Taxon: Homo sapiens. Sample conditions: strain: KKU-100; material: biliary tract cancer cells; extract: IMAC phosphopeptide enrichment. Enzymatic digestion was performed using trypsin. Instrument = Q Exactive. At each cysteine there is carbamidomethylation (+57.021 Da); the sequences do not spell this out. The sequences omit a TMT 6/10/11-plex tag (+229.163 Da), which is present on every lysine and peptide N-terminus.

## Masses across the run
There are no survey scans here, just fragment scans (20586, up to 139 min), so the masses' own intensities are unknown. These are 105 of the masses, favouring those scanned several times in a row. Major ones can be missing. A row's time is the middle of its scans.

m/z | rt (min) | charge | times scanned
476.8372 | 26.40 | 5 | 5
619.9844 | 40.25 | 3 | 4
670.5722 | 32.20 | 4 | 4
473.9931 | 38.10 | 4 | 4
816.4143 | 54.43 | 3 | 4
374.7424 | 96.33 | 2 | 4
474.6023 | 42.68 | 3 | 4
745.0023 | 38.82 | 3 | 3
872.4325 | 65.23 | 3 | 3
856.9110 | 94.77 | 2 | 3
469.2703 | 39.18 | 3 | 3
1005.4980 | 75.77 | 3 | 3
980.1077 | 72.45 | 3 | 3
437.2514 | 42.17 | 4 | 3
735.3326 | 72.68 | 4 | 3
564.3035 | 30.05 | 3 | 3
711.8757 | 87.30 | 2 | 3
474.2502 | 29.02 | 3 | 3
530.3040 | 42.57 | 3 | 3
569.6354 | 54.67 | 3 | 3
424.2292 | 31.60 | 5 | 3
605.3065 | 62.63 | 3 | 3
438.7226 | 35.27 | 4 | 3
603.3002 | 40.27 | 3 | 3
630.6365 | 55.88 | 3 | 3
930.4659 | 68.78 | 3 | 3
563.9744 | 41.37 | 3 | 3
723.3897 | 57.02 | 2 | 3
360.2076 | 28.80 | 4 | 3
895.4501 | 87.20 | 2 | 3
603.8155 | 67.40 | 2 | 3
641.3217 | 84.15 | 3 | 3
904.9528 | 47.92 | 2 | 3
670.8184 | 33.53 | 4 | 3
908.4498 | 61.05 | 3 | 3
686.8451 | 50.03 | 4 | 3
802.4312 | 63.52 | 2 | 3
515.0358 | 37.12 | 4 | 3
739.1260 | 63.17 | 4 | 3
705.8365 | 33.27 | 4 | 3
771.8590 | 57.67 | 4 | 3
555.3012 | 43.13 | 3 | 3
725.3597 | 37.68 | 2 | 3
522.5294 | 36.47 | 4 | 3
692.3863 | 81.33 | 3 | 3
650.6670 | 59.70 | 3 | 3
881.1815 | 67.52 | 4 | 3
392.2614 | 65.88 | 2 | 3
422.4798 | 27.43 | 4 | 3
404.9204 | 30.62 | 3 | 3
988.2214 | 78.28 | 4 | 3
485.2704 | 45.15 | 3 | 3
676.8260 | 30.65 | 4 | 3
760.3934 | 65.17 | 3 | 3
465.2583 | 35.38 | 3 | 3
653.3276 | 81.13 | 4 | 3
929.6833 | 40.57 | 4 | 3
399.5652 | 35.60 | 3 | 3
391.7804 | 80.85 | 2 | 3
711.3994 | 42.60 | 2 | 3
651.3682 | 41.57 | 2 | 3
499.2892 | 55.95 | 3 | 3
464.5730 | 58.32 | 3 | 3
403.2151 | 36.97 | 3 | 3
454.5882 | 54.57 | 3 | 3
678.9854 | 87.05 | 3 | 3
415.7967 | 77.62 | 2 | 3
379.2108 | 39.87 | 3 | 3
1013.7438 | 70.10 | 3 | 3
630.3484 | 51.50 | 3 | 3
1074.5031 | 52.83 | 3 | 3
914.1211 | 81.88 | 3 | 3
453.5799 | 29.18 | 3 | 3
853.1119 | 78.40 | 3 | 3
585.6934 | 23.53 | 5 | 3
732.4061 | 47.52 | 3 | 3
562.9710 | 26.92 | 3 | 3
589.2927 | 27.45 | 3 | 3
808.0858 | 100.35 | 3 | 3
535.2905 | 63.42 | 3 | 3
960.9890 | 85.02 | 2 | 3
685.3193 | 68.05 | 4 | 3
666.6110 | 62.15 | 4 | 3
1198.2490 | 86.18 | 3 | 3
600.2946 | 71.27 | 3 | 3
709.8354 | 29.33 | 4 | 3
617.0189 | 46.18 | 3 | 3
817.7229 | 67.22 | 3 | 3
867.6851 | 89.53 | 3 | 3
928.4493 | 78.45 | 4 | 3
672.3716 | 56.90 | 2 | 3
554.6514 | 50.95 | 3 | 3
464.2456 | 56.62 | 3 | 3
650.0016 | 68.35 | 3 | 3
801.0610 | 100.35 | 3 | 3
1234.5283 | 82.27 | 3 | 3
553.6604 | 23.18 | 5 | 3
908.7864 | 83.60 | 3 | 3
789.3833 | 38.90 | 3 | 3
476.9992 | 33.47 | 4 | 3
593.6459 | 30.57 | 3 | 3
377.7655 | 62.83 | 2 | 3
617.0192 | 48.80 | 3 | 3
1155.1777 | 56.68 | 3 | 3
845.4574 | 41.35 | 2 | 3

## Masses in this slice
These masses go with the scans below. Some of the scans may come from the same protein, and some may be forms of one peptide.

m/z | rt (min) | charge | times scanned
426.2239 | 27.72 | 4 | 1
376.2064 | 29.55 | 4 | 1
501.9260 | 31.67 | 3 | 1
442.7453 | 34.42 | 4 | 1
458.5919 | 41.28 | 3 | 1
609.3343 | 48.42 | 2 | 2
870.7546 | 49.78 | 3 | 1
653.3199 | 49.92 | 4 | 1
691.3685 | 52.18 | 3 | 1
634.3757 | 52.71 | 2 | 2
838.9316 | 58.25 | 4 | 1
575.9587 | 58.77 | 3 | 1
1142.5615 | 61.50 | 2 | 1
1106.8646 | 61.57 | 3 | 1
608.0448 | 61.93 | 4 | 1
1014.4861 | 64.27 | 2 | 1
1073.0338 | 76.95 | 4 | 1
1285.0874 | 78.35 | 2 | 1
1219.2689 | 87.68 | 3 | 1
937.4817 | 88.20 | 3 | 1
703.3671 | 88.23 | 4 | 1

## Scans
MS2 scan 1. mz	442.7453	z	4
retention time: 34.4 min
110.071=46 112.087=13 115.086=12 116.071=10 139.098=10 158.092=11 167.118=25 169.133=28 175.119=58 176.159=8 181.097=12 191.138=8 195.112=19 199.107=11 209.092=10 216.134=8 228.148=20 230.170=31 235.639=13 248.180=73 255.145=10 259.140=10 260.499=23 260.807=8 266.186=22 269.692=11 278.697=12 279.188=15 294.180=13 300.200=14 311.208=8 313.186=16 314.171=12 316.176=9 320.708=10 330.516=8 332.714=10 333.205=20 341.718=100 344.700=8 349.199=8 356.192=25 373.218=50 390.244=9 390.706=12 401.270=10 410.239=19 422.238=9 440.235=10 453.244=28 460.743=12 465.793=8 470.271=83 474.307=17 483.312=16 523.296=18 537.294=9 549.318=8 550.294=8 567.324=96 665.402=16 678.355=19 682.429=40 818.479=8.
Proposed sequence: GRRT(ph)PPVQPPPTR (confidence 99%)
Fragment matches: R-NH3 immonium = 112.087, y1-NH3 = 158.092, internal PP-CO = 167.118, y1 = 175.119, internal PT-H2O = 181.097, internal PP = 195.112, internal PT = 199.107, intact tag = 230.170, y4++ = 235.639, y2-NH3 = 259.140, b4+++ = 260.807, internal PPV = 294.180, b3++ = 300.200, b4-H3PO4++ = 341.718, y3-NH3 = 356.192, y3 = 373.218, b5-H3PO4++ = 390.244, b4++ = 390.706, internal PPVQ = 422.238, y4-NH3 = 453.244, y4 = 470.271, b7++ = 537.294, y5-H2O = 549.318, y5-NH3 = 550.294, y5 = 567.324, y6-NH3 = 678.355, b4-H3PO4 = 682.429

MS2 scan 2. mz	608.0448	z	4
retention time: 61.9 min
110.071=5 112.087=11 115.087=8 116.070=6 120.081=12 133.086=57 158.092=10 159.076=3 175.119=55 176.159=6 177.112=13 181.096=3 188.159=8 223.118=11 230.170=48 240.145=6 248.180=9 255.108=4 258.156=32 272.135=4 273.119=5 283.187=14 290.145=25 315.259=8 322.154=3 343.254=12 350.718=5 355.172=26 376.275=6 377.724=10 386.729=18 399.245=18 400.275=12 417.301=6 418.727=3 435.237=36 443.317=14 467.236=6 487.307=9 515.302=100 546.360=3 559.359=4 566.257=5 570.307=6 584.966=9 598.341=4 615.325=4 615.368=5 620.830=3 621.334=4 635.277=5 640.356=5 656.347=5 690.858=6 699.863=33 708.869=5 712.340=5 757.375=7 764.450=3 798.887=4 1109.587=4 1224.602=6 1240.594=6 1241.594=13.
Proposed sequence: LGDM(ox)RNSATFKS(ph)FEDR as its M+1 isotope (confidence 85%)
Fragment matches: R-NH3 immonium = 112.087, F immonium = 120.081, y1-NH3 = 158.092, y1 = 175.119, intact tag = 230.170, y2-H2O = 272.135, y2-NH3 = 273.119, y2 = 290.145, a1 = 315.259, b1 = 343.254, b2 = 400.275, a3 = 487.307, b3 = 515.302, y4 = 566.257, y7-H3PO4++ = 570.307, b4-CH4SO = 598.341, y8-H3PO4++ = 620.830, y8-H3PO4++ 13C = 621.334, y5-H3PO4 = 635.277, y9-H3PO4++ = 656.347, y10-H3PO4++ = 699.863

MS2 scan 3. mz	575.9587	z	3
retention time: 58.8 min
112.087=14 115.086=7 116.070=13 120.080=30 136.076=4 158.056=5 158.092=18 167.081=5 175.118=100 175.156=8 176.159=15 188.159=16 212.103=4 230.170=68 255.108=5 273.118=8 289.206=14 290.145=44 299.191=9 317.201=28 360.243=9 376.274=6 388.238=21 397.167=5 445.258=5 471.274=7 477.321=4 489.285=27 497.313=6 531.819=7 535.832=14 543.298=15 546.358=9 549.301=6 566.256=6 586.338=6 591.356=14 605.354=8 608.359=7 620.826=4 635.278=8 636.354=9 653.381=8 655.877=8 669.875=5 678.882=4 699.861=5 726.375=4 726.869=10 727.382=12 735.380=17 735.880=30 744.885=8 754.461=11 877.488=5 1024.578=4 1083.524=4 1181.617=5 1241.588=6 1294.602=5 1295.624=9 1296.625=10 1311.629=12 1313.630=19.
Proposed sequence: SATFKS(ph)FEDR (confidence 99%)
Fragment matches: R-NH3 immonium = 112.087, F immonium = 120.080, y1-NH3 = 158.092, y1 = 175.118, intact tag = 230.170, y2-NH3 = 273.118, a1 = 289.206, y2 = 290.145, b1 = 317.201, a2 = 360.243, b2 = 388.238, b3-H2O = 471.274, b3 = 489.285, b5++ = 497.313, b6-H3PO4++ = 531.819, parent-H3PO4+++ = 543.298, y4 = 566.256, b7-H3PO4++ = 605.354, a4 = 608.359, y8-H3PO4++ = 620.826, y5-H3PO4 = 635.278, b4 = 636.354, b8-H3PO4++ = 669.875, b9-H3PO4++ = 727.382

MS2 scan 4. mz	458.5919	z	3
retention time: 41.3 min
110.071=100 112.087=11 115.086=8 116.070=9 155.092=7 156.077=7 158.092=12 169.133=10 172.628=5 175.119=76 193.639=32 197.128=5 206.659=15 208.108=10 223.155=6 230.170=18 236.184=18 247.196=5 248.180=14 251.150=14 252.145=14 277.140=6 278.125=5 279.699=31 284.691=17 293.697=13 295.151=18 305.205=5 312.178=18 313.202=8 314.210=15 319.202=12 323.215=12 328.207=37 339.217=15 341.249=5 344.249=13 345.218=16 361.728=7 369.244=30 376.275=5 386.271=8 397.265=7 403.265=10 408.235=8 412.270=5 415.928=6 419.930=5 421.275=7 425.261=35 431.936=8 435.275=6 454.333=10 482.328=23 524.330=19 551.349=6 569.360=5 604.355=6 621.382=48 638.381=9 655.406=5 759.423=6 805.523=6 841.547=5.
Proposed sequence: RLSS(ph)PVLHR (confidence 95%)
Fragment matches: H immonium = 110.071, R-NH3 immonium = 112.087, y1-NH3 = 158.092, internal PV-CO = 169.133, y1 = 175.119, b1++ = 193.639, internal PV = 197.128, internal LH-CO = 223.155, intact tag = 230.170, internal LH = 251.150, b3-H2O++ = 284.691, b3++ = 293.697, y2-NH3 = 295.151, y2 = 312.178, b4-H3PO4++ = 328.207, b1 = 386.271, y3-NH3 = 408.235, y3 = 425.261, b2-NH3 = 482.328, y4 = 524.330, b3-NH3 = 569.360, y5-NH3 = 604.355, y5 = 621.382, b4-H3PO4 = 655.406

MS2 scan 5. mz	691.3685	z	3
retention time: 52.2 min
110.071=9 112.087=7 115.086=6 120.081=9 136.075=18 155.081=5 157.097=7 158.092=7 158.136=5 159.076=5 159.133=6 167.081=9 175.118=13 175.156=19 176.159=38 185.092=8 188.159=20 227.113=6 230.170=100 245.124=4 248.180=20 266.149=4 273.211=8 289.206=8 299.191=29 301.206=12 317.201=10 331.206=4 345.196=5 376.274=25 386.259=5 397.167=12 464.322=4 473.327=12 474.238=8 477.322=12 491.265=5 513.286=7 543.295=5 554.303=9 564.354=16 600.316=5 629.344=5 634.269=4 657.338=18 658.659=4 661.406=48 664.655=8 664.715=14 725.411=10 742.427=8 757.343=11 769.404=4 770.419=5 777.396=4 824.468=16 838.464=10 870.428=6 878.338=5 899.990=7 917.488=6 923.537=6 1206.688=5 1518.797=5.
Proposed sequence: S(ph)PESRPSVVYPSTK (confidence 75%) or SPES(ph)RPSVVYPSTK (confidence 15%) or SPESRPS(ph)VVYPSTK (confidence 10%)
Fragment matches for the leading candidate: R-NH3 immonium = 112.087, Y immonium = 136.075, intact tag = 230.170, y4++ = 331.206, y1 = 376.274, b1 = 397.167, y2 = 477.322, y3 = 564.354, y4 = 661.406, y11++ = 725.411, y5 = 824.468, y13++ = 838.464, y6 = 923.537, y9 = 1206.688

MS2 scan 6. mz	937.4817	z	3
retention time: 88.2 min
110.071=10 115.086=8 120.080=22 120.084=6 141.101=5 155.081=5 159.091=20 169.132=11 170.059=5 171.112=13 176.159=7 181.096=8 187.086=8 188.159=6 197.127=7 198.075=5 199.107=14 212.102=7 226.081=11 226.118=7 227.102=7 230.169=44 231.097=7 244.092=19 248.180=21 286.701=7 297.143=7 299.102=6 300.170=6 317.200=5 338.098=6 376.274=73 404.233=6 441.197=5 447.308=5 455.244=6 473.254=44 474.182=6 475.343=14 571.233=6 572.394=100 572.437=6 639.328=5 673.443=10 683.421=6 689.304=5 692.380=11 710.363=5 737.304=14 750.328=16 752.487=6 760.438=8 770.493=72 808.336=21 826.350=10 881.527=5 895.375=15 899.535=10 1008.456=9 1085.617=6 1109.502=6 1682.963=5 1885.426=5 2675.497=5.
Proposed sequence: SSS(ph)PSASLTENELLWEPTPVK (confidence 98%)
Fragment matches: W immonium = 159.091, internal PV-CO = 169.132, internal PT-CO = 171.112, internal PT-H2O = 181.096, internal PV = 197.127, internal PT = 199.107, internal EN-H2O = 226.081, internal EP = 227.102, intact tag = 230.169, internal TE = 231.097, internal EN = 244.092, y3++ = 286.701, internal LW = 300.170, b1 = 317.200, y1 = 376.274, b2 = 404.233, b3-H3PO4 = 473.254, internal TENE = 474.182, y2 = 475.343, b3 = 571.233, y3 = 572.394, y4 = 673.443, b5-H2O = 737.304, y5-H2O = 752.487, y5 = 770.493, b6-H2O = 808.336, b6 = 826.350, y6-H2O = 881.527, b7-H2O = 895.375, y6 = 899.535, b8-H2O = 1008.456, y7 = 1085.617, b9-H2O = 1109.502

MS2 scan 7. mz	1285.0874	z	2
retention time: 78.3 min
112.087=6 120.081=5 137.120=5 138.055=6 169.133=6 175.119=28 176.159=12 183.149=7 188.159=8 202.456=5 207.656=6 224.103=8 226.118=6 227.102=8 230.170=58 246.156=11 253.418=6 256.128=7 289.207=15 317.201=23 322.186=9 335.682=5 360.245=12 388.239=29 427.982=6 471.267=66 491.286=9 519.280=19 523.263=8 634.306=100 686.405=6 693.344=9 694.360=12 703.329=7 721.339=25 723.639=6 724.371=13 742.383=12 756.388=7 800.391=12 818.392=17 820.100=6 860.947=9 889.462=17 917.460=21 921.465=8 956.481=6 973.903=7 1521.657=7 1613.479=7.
Proposed sequence: SAMDSPVPASMFAPEPSS(ph)PGAAR (confidence 70%) or SAMDSPVPAS(ph)MFAPEPSSPGAAR (confidence 25%)
Fragment matches for the leading candidate: R-NH3 immonium = 112.087, F immonium = 120.081, y1 = 175.119, internal PGA = 226.118, internal PE = 227.102, intact tag = 230.170, y2 = 246.156, internal PAS = 256.128, a1 = 289.207, b1 = 317.201, a2 = 360.245, b2 = 388.239, y5 = 471.267, a3 = 491.286, b3 = 519.280, b4 = 634.306, a5 = 693.344, b5-H2O = 703.329, b5 = 721.339, y8-H3PO4 = 724.371, b6 = 818.392, a7 = 889.462, b7 = 917.460

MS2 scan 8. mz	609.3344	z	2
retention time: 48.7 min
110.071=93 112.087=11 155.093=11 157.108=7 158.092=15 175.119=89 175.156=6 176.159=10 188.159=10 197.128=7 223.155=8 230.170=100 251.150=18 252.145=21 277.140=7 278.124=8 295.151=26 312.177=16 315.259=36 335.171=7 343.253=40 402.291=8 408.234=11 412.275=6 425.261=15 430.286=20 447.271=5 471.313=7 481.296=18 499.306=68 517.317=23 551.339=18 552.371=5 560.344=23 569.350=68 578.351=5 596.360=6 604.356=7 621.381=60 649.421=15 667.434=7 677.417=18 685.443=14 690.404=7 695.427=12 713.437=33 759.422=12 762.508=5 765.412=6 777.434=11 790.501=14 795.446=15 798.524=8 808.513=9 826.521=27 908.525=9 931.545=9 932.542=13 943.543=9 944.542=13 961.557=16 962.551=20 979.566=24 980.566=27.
Against scan 4, this peptide measures about 156.10 Da lighter. Shared peaks include scan 4's y1, y2, y3 and y5.
Proposed sequence: LSS(ph)PVLHR (confidence 99%)
Fragment matches: H immonium = 110.071, R-NH3 immonium = 112.087, y1-H2O = 157.108, y1-NH3 = 158.092, y1 = 175.119, internal PV = 197.128, internal LH-CO = 223.155, intact tag = 230.170, internal LH = 251.150, y2-NH3 = 295.151, y2 = 312.177, a1 = 315.259, b1 = 343.253, a2 = 402.291, y3-NH3 = 408.234, b2-H2O = 412.275, y3 = 425.261, b2 = 430.286, internal PVLH = 447.271, b3-H3PO4 = 499.306, parent-H3PO4++ = 560.344, b4-H3PO4 = 596.360, y5-NH3 = 604.356, y5 = 621.381, y6-H3PO4 = 690.404, b5-H3PO4 = 695.427, y7-H3PO4 = 777.434, b6-H3PO4 = 808.513

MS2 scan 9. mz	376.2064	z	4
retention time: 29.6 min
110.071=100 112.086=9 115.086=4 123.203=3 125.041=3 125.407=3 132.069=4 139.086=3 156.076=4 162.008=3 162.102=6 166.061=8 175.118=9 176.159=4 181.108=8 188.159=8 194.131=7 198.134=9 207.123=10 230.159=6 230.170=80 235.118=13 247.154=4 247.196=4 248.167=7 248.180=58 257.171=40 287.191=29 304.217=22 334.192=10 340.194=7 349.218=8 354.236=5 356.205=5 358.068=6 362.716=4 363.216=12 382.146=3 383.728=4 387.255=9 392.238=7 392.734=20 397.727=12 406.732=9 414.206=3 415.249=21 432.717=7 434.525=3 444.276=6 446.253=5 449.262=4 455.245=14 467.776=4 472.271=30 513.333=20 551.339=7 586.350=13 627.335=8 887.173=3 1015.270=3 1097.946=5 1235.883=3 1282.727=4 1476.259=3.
Proposed sequence: GQGPRS(ph)PHK (confidence 99%)
Fragment matches: H immonium = 110.071, R-NH3 immonium = 112.086, intact tag = 230.170, y2++ = 257.171, b1 = 287.191, b5++ = 363.216, a2 = 387.255, b6-H3PO4++ = 397.727, b2 = 415.249, a3 = 444.276, b7-H3PO4++ = 446.253, b3-NH3 = 455.245, b3 = 472.271, y2 = 513.333

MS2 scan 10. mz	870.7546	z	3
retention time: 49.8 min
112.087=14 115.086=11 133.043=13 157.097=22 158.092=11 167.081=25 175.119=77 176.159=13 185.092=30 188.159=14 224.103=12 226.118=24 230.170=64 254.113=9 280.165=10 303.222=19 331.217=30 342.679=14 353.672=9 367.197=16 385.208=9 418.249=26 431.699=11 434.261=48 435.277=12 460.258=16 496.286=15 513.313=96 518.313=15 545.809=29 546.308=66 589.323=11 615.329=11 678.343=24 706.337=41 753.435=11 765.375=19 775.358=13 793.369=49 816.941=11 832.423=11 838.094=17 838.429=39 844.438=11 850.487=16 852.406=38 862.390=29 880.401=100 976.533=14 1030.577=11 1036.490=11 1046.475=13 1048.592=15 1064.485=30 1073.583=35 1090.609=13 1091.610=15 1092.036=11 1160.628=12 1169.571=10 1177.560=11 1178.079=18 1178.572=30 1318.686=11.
Proposed sequence: TSQCSSPSLSASPGS(ph)PTRPQIR (confidence 90%) or TSQCSSPSLSAS(ph)PGSPTRPQIR (confidence 5%)
Fragment matches for the leading candidate: R-NH3 immonium = 112.087, C(cam) immonium = 133.043, internal SP-CO = 157.097, y1-NH3 = 158.092, internal SP-H2O = 167.081, y1 = 175.119, internal SP = 185.092, internal PQ = 226.118, intact tag = 230.170, a1 = 303.222, b1 = 331.217, internal SPSL = 385.208, b2 = 418.249, y7++ = 434.261, y4-NH3 = 496.286, y4 = 513.313, a3 = 518.313, y10-H3PO4++ = 545.809, b3 = 546.308, y11-H3PO4++ = 589.323, a4 = 678.343, b4 = 706.337, y6-NH3 = 753.435, y14-NH3++ = 765.375, b5-H2O = 775.358, b5 = 793.369, y16-H3PO4++ = 816.941, parent-H3PO4+++ = 838.094, parent-H3PO4+++ 13C = 838.429, y7-NH3 = 850.487, a6 = 852.406, b6-H2O = 862.390, b6 = 880.401, a8 = 1036.490, b8-H2O = 1046.475, b8 = 1064.485, y10-H3PO4 = 1090.609, y10-H3PO4 13C = 1091.610, b9 = 1177.560

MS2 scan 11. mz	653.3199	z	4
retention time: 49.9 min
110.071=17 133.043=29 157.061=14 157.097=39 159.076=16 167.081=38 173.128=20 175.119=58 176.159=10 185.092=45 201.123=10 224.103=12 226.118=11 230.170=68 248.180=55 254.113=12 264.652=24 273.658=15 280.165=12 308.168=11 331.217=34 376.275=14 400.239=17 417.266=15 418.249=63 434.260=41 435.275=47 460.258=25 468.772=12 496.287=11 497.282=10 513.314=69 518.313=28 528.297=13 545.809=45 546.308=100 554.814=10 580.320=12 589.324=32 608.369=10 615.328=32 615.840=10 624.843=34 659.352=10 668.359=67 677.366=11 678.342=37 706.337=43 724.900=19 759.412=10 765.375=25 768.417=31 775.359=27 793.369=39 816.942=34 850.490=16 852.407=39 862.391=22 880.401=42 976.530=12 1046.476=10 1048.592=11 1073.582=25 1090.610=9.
Same neutral mass as scan 10, in a different charge state and at about the same time. Recurring here: scan 10's b2, b3, b4, b5, b6, y1, y4 and y7++.
Proposed sequence: TSQCSSPSLSASPGS(ph)PTRPQIR (confidence 99%)
Fragment matches: C(cam) immonium = 133.043, internal SP-CO = 157.097, internal SA = 159.076, internal SP-H2O = 167.081, internal SL-CO = 173.128, y1 = 175.119, internal SP = 185.092, internal SL = 201.123, internal PQ = 226.118, intact tag = 230.170, b1 = 331.217, b2-H2O = 400.239, b2 = 418.249, y7++ = 434.260, y8-H3PO4++ = 468.772, y4-NH3 = 496.287, y9-H3PO4++ = 497.282, y4 = 513.314, a3 = 518.313, b3-H2O = 528.297, y10-H3PO4++ = 545.809, b3 = 546.308, internal PTRPQ = 580.320, y11-H3PO4++ = 589.324, y12-H3PO4++ = 624.843, y13-H3PO4++ = 668.359, a4 = 678.342, b4 = 706.337, y14-H3PO4++ = 724.900, y14-NH3++ = 765.375, y15-H3PO4++ = 768.417, b5-H2O = 775.359, b5 = 793.369, y16-H3PO4++ = 816.942, y7-NH3 = 850.490, a6 = 852.407, b6-H2O = 862.391, b6 = 880.401, b8-H2O = 1046.476, y10-H3PO4 = 1090.610

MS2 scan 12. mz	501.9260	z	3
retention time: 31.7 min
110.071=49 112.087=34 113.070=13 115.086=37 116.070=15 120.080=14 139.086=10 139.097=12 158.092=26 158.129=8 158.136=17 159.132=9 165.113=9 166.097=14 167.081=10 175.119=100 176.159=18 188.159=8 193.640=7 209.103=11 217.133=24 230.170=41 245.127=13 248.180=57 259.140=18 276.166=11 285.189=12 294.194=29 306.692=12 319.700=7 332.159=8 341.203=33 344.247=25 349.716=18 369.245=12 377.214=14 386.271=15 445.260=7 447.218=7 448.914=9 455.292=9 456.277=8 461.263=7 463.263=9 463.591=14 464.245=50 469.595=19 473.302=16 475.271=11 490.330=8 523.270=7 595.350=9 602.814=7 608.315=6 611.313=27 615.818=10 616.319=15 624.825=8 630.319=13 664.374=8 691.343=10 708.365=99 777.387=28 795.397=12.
Proposed sequence: RSRS(ph)PFSTTR (confidence 95%)
Fragment matches: R-NH3 immonium = 112.087, F immonium = 120.080, y1-NH3 = 158.092, y1 = 175.119, b1++ = 193.640, internal PF-CO = 217.133, intact tag = 230.170, internal PF = 245.127, y2-NH3 = 259.140, y2 = 276.166, b3-NH3++ = 306.692, internal PFS = 332.159, b4-H3PO4++ = 349.716, y3 = 377.214, b1 = 386.271, y4-NH3 = 447.218, b2-H2O = 455.292, b2-NH3 = 456.277, y4 = 464.245, b2 = 473.302, y5 = 611.313, y6-NH3 = 691.343, y6 = 708.365, y7-H3PO4 = 777.387

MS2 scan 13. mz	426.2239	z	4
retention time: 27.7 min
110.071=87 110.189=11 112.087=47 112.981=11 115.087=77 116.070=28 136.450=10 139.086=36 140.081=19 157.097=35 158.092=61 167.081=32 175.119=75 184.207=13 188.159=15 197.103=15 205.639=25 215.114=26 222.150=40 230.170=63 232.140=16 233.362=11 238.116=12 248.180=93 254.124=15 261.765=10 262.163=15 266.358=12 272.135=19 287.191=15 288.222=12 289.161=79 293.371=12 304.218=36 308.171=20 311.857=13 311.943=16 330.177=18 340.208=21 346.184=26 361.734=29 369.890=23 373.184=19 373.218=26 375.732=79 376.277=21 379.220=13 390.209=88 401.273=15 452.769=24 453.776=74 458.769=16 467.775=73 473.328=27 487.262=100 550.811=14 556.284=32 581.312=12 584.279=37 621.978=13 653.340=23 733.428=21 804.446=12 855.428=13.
Proposed sequence: GRPARPSPS(ph)PTGGR (confidence 95%) or GRPARPS(ph)PSPTGGR (confidence 5%)
Fragment matches for the leading candidate: R-NH3 immonium = 112.087, y1-NH3 = 158.092, y1 = 175.119, y2-NH3 = 215.114, b2++ = 222.150, intact tag = 230.170, y2 = 232.140, b3-NH3++ = 262.163, y3-NH3 = 272.135, b1 = 287.191, y3 = 289.161, y4-NH3 = 373.184, b5-NH3++ = 375.732, y4 = 390.209, b7-NH3++ = 467.775, y5 = 487.262, y6-H3PO4 = 556.284, y12-H3PO4++ = 581.312, y7-H3PO4 = 653.340

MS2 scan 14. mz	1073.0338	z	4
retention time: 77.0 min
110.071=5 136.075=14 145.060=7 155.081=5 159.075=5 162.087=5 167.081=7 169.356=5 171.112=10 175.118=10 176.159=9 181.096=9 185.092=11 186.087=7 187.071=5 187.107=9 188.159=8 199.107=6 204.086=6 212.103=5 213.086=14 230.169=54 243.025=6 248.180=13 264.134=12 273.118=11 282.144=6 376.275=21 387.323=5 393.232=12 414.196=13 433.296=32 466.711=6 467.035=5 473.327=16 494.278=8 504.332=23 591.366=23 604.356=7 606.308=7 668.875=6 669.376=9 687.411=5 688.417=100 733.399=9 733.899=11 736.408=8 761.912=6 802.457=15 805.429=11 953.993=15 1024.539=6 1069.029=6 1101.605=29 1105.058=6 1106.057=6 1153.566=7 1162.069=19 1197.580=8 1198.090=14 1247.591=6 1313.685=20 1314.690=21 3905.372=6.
Proposed sequence: YTLENKEEGSLS(ph)DTEADAVSGQLPDPTTNPSAGK (confidence 85%) or YTLENKEEGS(ph)LSDTEADAVSGQLPDPTTNPSAGK (confidence 10%)
Fragment matches for the leading candidate: Y immonium = 136.075, internal GS = 145.060, internal SA = 159.075, internal PS-H2O = 167.081, internal AV = 171.112, internal PT-H2O = 181.096, internal PS = 185.092, internal GQ = 186.087, internal EG = 187.071, internal VS = 187.107, internal PT = 199.107, internal NP = 212.103, internal PD = 213.086, intact tag = 230.169, internal SGQ = 273.118, y1 = 376.275, b1 = 393.232, internal PTTN = 414.196, y2 = 433.296, b2 = 494.278, y3 = 504.332, y4 = 591.366, b6++ = 604.356, b7++ = 668.875, b7++ 13C = 669.376, y5 = 688.417, b8++ = 733.399, b8++ 13C = 733.899, b4 = 736.408, b9++ = 761.912, y6 = 802.457, b10++ = 805.429, b13-H3PO4++ = 953.993, b15-H3PO4++ = 1069.029, y9 = 1101.605, b17-H3PO4++ = 1162.069, b18-H3PO4++ = 1197.580, b18-H3PO4++ 13C = 1198.090, y11 = 1313.685, y11 13C = 1314.690

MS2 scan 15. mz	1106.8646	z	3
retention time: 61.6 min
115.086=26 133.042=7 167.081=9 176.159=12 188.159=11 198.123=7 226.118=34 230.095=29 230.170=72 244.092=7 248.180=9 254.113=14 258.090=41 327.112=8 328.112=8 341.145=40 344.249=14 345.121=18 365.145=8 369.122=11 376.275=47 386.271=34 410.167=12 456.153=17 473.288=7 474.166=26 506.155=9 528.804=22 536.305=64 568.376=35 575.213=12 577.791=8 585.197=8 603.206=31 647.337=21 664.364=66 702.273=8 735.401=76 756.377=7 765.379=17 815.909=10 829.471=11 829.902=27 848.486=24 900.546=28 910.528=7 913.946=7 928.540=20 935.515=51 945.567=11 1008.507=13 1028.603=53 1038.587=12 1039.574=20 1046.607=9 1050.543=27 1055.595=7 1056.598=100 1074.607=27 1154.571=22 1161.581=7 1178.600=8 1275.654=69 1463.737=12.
Proposed sequence: RIS(ph)SSSVQPCSEEVSTPQDSLAQCK (confidence 35%) or RISSS(ph)SVQPCSEEVSTPQDSLAQCK (confidence 30%) or RISS(ph)SSVQPCSEEVSTPQDSLAQCK (confidence 20%) or RISSSS(ph)VQPCSEEVSTPQDSLAQCK (confidence 10%)
Fragment matches for the leading candidate: C(cam) immonium = 133.042, internal QP-CO = 198.123, internal QP = 226.118, internal PC-CO = 230.095, intact tag = 230.170, internal QD = 244.092, internal PC = 258.090, internal PCS-H2O = 327.112, internal PQD = 341.145, internal PCS = 345.121, y1 = 376.275, b1 = 386.271, internal PCSE = 474.166, internal CSEE = 506.155, b8-H3PO4++ = 528.804, y2 = 536.305, b3-H3PO4 = 568.376, b8++ = 577.791, internal PCSEE = 603.206, y3-NH3 = 647.337, y3 = 664.364, internal PCSEEV = 702.273, y4 = 735.401, b12-H3PO4++ = 765.379, b6-H3PO4 = 829.471, b13-H3PO4++ = 829.902, y5 = 848.486, b7-H3PO4 = 928.540, y6 = 935.515, b7-H2O = 1008.507, y7 = 1050.543, b8-H3PO4 = 1056.598, b8 = 1154.571, y8-NH3 = 1161.581, y8 = 1178.600, y9 = 1275.654, y11 = 1463.737

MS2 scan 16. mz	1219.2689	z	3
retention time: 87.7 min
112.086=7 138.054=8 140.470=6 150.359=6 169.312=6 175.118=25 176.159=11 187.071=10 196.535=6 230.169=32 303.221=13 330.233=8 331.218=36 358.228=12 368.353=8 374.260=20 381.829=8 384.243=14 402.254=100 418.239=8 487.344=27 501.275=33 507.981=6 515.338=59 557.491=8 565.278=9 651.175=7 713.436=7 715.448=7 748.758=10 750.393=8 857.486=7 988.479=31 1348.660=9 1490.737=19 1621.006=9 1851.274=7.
Proposed sequence: TALPTSGSSAGELELLAGEVPARS(ph)PGAFDM(ox)SGVR (confidence 35%) or TALPTSGS(ph)SAGELELLAGEVPARSPGAFDM(ox)SGVR (confidence 25%) or TALPTSGSS(ph)AGELELLAGEVPARSPGAFDM(ox)SGVR (confidence 25%)
Fragment matches for the leading candidate: R-NH3 immonium = 112.086, y1 = 175.118, internal GE = 187.071, intact tag = 230.169, a1 = 303.221, b1 = 331.218, a2 = 374.260, b2-H2O = 384.243, b2 = 402.254, y4 = 418.239, a3 = 487.344, y5-CH4SO = 501.275, b3 = 515.338, y5 = 565.278, b5 = 713.436, b7 = 857.486, y10-CH4SO = 988.479

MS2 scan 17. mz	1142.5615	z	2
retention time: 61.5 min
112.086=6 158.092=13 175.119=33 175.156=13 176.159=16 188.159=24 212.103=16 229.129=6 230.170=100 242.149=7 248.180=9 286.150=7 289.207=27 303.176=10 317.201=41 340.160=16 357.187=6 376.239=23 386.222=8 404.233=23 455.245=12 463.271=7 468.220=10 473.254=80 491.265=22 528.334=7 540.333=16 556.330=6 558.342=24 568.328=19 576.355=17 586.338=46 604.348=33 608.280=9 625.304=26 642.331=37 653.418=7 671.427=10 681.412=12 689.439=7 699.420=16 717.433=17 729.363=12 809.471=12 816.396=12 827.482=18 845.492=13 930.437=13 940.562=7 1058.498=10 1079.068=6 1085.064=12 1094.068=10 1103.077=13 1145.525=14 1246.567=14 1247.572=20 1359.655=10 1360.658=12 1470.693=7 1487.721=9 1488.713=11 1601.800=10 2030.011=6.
Proposed sequence: SSS(ph)LIQLTSQNSSPNQQR (confidence 95%)
Fragment matches: R-NH3 immonium = 112.086, y1-NH3 = 158.092, y1 = 175.119, internal PN = 212.103, intact tag = 230.170, internal IQ = 242.149, y2-NH3 = 286.150, a1 = 289.207, y2 = 303.176, b1 = 317.201, internal PNQ = 340.160, a2 = 376.239, b2-H2O = 386.222, b2 = 404.233, internal PNQQ = 468.220, b3-H3PO4 = 473.254, b4-H3PO4 = 586.338, y5-NH3 = 625.304, y5 = 642.331, b5-H3PO4 = 699.420, y6 = 729.363, y7 = 816.396, b6-H3PO4 = 827.482, y8 = 930.437, b7-H3PO4 = 940.562, y9 = 1058.498, y10 = 1145.525, y11 = 1246.567, y11 13C = 1247.572, y12 = 1359.655, y12 13C = 1360.658, y13-NH3 = 1470.693, y13 = 1487.721, y13 13C = 1488.713

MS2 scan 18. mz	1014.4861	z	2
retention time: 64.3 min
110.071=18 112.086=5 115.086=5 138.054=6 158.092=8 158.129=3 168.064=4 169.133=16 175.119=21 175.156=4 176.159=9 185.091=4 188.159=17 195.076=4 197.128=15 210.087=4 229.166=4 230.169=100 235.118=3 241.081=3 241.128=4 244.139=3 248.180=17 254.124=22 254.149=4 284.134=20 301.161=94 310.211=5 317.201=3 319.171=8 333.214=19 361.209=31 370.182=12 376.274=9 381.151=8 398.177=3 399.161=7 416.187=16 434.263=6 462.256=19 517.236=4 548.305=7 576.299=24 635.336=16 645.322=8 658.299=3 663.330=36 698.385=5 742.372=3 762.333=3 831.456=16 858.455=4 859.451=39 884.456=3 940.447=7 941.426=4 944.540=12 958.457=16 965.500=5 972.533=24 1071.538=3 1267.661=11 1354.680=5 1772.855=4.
Proposed sequence: MTNSPVLPVGS(ph)TTN(deam)GSR (confidence 85%)
Fragment matches: R-NH3 immonium = 112.086, y1-NH3 = 158.092, internal PV-CO = 169.133, y1 = 175.119, internal SP = 185.091, internal PV = 197.128, intact tag = 230.169, y2-H2O = 244.139, internal PVG = 254.149, y3-H2O = 301.161, internal PVL = 310.211, y3 = 319.171, a1 = 333.214, b1 = 361.209, y4-H2O = 416.187, a2 = 434.263, b2 = 462.256, y5-H2O = 517.236, a3 = 548.305, b3 = 576.299, a4 = 635.336, b4-H2O = 645.322, b4 = 663.330, b5-H2O = 742.372, y8-H3PO4 = 762.333, a6 = 831.456, b6 = 859.451, a7 = 944.540, y10-H3PO4 = 958.457, parent-H3PO4++ = 965.500, b7 = 972.533, y11-H3PO4 = 1071.538, y13-H3PO4 = 1267.661, y14-H3PO4 = 1354.680

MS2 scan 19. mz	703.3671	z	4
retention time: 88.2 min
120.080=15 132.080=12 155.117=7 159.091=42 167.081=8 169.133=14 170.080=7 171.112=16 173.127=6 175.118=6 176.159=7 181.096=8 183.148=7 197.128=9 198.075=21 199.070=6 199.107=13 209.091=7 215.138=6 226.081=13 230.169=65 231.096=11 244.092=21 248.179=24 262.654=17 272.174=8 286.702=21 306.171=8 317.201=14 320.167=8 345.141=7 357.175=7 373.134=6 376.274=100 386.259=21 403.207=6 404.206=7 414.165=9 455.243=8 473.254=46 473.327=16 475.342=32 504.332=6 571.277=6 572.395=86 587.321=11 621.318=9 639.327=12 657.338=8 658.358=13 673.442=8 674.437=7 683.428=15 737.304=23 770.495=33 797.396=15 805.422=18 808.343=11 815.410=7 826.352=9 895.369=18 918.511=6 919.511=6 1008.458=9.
The same neutral mass as scan 6, in a different charge state and at about the same time. Recurring here: scan 6's b1, b6, y1, y2, y3, y3++, y4 and y5.
Proposed sequence: SSS(ph)PSASLTENELLWEPTPVK (confidence 70%) or SS(ph)SPSASLTENELLWEPTPVK (confidence 20%)
Fragment matches for the leading candidate: W immonium = 159.091, internal PV-CO = 169.133, internal PT-CO = 171.112, internal PT-H2O = 181.096, internal PV = 197.128, internal PT = 199.107, internal LT = 215.138, internal EN-H2O = 226.081, intact tag = 230.169, internal TE = 231.096, internal EN = 244.092, y3++ = 286.702, b1 = 317.201, internal TEN = 345.141, internal NEL = 357.175, internal ENE = 373.134, y1 = 376.274, b3-H3PO4 = 473.254, y2 = 475.342, y3 = 572.395, b5-H3PO4 = 657.338, y4 = 673.442, b5-H2O = 737.304, y5 = 770.495, b6-H2O = 808.343, b7-H3PO4 = 815.410, b6 = 826.352, b7-H2O = 895.369, b8-H2O = 1008.458

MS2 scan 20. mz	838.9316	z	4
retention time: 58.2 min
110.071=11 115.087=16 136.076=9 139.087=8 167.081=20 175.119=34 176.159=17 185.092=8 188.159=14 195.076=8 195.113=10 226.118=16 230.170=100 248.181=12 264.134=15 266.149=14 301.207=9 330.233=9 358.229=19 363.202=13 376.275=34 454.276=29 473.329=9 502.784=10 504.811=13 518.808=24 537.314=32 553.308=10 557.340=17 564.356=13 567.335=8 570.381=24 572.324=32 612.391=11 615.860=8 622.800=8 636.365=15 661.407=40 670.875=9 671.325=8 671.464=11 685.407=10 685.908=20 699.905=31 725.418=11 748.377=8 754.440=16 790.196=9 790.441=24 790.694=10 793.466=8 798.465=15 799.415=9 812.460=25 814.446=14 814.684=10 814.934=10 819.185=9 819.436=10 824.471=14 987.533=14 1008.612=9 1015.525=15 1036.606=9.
Proposed sequence: QVDLESNPQNRS(ph)PESRPSVVYPSTK (confidence 60%) or QVDLESNPQNRSPES(ph)RPSVVYPSTK (confidence 15%) or QVDLESNPQNRSPESRPS(ph)VVYPSTK (confidence 10%)
Fragment matches for the leading candidate: Y immonium = 136.076, intact tag = 230.170, a1 = 330.233, b1 = 358.229, y1 = 376.275, y3 = 564.356, b3 = 572.324, y4 = 661.407, b4 = 685.407, y11++ = 725.418, b5 = 814.446, y5 = 824.471, a7 = 987.533, b7 = 1015.525

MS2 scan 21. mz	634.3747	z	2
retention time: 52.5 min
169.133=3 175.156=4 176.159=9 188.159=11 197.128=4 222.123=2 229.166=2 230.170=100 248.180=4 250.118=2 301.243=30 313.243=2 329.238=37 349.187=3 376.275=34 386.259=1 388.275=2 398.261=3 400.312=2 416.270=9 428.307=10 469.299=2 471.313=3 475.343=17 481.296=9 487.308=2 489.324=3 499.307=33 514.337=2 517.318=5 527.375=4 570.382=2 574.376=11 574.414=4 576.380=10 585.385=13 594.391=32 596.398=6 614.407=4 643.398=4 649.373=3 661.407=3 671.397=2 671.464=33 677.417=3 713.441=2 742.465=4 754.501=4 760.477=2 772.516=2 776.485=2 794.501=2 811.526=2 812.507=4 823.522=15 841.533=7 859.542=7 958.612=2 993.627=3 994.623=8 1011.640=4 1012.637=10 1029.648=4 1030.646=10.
Proposed sequence: VST(ph)PVVK (confidence 95%)
Fragment matches: intact tag = 230.170, a1 = 301.243, b1 = 329.238, y1 = 376.275, a2 = 388.275, b2-H2O = 398.261, b2 = 416.270, y2 = 475.343, b3-H3PO4 = 499.307, y3 = 574.414, parent-H3PO4++ = 585.385, y4 = 671.464, y5-H3PO4 = 754.501, b6-H3PO4 = 794.501, y6-H3PO4 = 841.533

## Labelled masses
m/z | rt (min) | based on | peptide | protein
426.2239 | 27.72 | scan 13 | GRPARPSPS(ph)PTGGR (site uncertain) | CCDC61
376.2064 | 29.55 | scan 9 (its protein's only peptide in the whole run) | GQGPRS(ph)PHK | NOP9 (rests on one peptide)
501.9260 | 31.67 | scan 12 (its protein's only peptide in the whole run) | RSRS(ph)PFSTTR | PJA1 (rests on one peptide)
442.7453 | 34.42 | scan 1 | GRRT(ph)PPVQPPPTR | CCDC61
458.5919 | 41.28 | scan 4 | RLSS(ph)PVLHR | DBN1
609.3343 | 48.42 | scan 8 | LSS(ph)PVLHR | DBN1
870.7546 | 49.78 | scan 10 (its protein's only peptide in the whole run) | TSQCSSPSLSASPGS(ph)PTRPQIR (site uncertain) | ZEB1 (rests on one peptide)
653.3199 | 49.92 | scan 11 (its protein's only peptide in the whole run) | TSQCSSPSLSASPGS(ph)PTRPQIR | ZEB1 (rests on one peptide)
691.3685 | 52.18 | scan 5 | S(ph)PESRPSVVYPSTK (site uncertain) | HELZ
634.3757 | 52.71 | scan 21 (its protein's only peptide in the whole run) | VST(ph)PVVK | WAC (rests on one peptide)
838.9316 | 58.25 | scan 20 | QVDLESNPQNRS(ph)PESRPSVVYPSTK (site uncertain) | HELZ
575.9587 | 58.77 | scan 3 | SATFKS(ph)FEDR | TPD52L2
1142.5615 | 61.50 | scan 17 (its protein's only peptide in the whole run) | SSS(ph)LIQLTSQNSSPNQQR | CPSF4 (rests on one peptide)
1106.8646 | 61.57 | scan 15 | RIS(ph)SSSVQPCSEEVSTPQDSLAQCK (site uncertain) | HELZ
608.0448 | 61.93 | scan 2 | LGDM(ox)RNSATFKS(ph)FEDR as its M+1 isotope | TPD52L2
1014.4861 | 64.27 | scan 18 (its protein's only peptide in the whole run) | MTNSPVLPVGS(ph)TTN(deam)GSR | ZEB1 (rests on one peptide)
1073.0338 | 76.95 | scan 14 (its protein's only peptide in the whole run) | YTLENKEEGSLS(ph)DTEADAVSGQLPDPTTNPSAGK (site uncertain) | LRRC47 (rests on one peptide)
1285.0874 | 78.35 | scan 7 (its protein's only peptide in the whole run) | SAMDSPVPASMFAPEPSS(ph)PGAAR (site uncertain) | GTPBP1 (rests on one peptide)
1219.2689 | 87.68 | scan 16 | TALPTSGSSAGELELLAGEVPARS(ph)PGAFDM(ox)SGVR (site uncertain) | EPN1
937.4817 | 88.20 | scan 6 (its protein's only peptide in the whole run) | SSS(ph)PSASLTENELLWEPTPVK | NSD2 (rests on one peptide)
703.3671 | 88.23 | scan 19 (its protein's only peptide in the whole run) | SSS(ph)PSASLTENELLWEPTPVK (site uncertain) | NSD2 (rests on one peptide)

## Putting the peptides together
- Scans 1 and 13: 2 peptides of Centrosomal protein CCDC61 (CCDC61, Q9Y6R9). These scans cover residues 282-294 and 328-341 of its 512 residues.
- Scans 2 and 3: 2 peptides of Tumor protein D54 (TPD52L2, O43399). These scans cover residues 155-170 of its 206 residues.
- Scans 4 and 8: 2 peptides of Drebrin (DBN1, Q16643). These scans cover residues 139-147 of its 649 residues.
- Scans 5, 15 and 20: 3 peptides of Probable helicase with zinc finger domain (HELZ, P42694). These scans cover residues 1306-1330 and 1761-1785 of its 1942 residues.
- Scans 10, 11 and 18: 2 peptides of Zinc finger E-box-binding homeobox 1 (ZEB1, P37275). These scans cover residues 308-329 and 683-699 of its 1124 residues.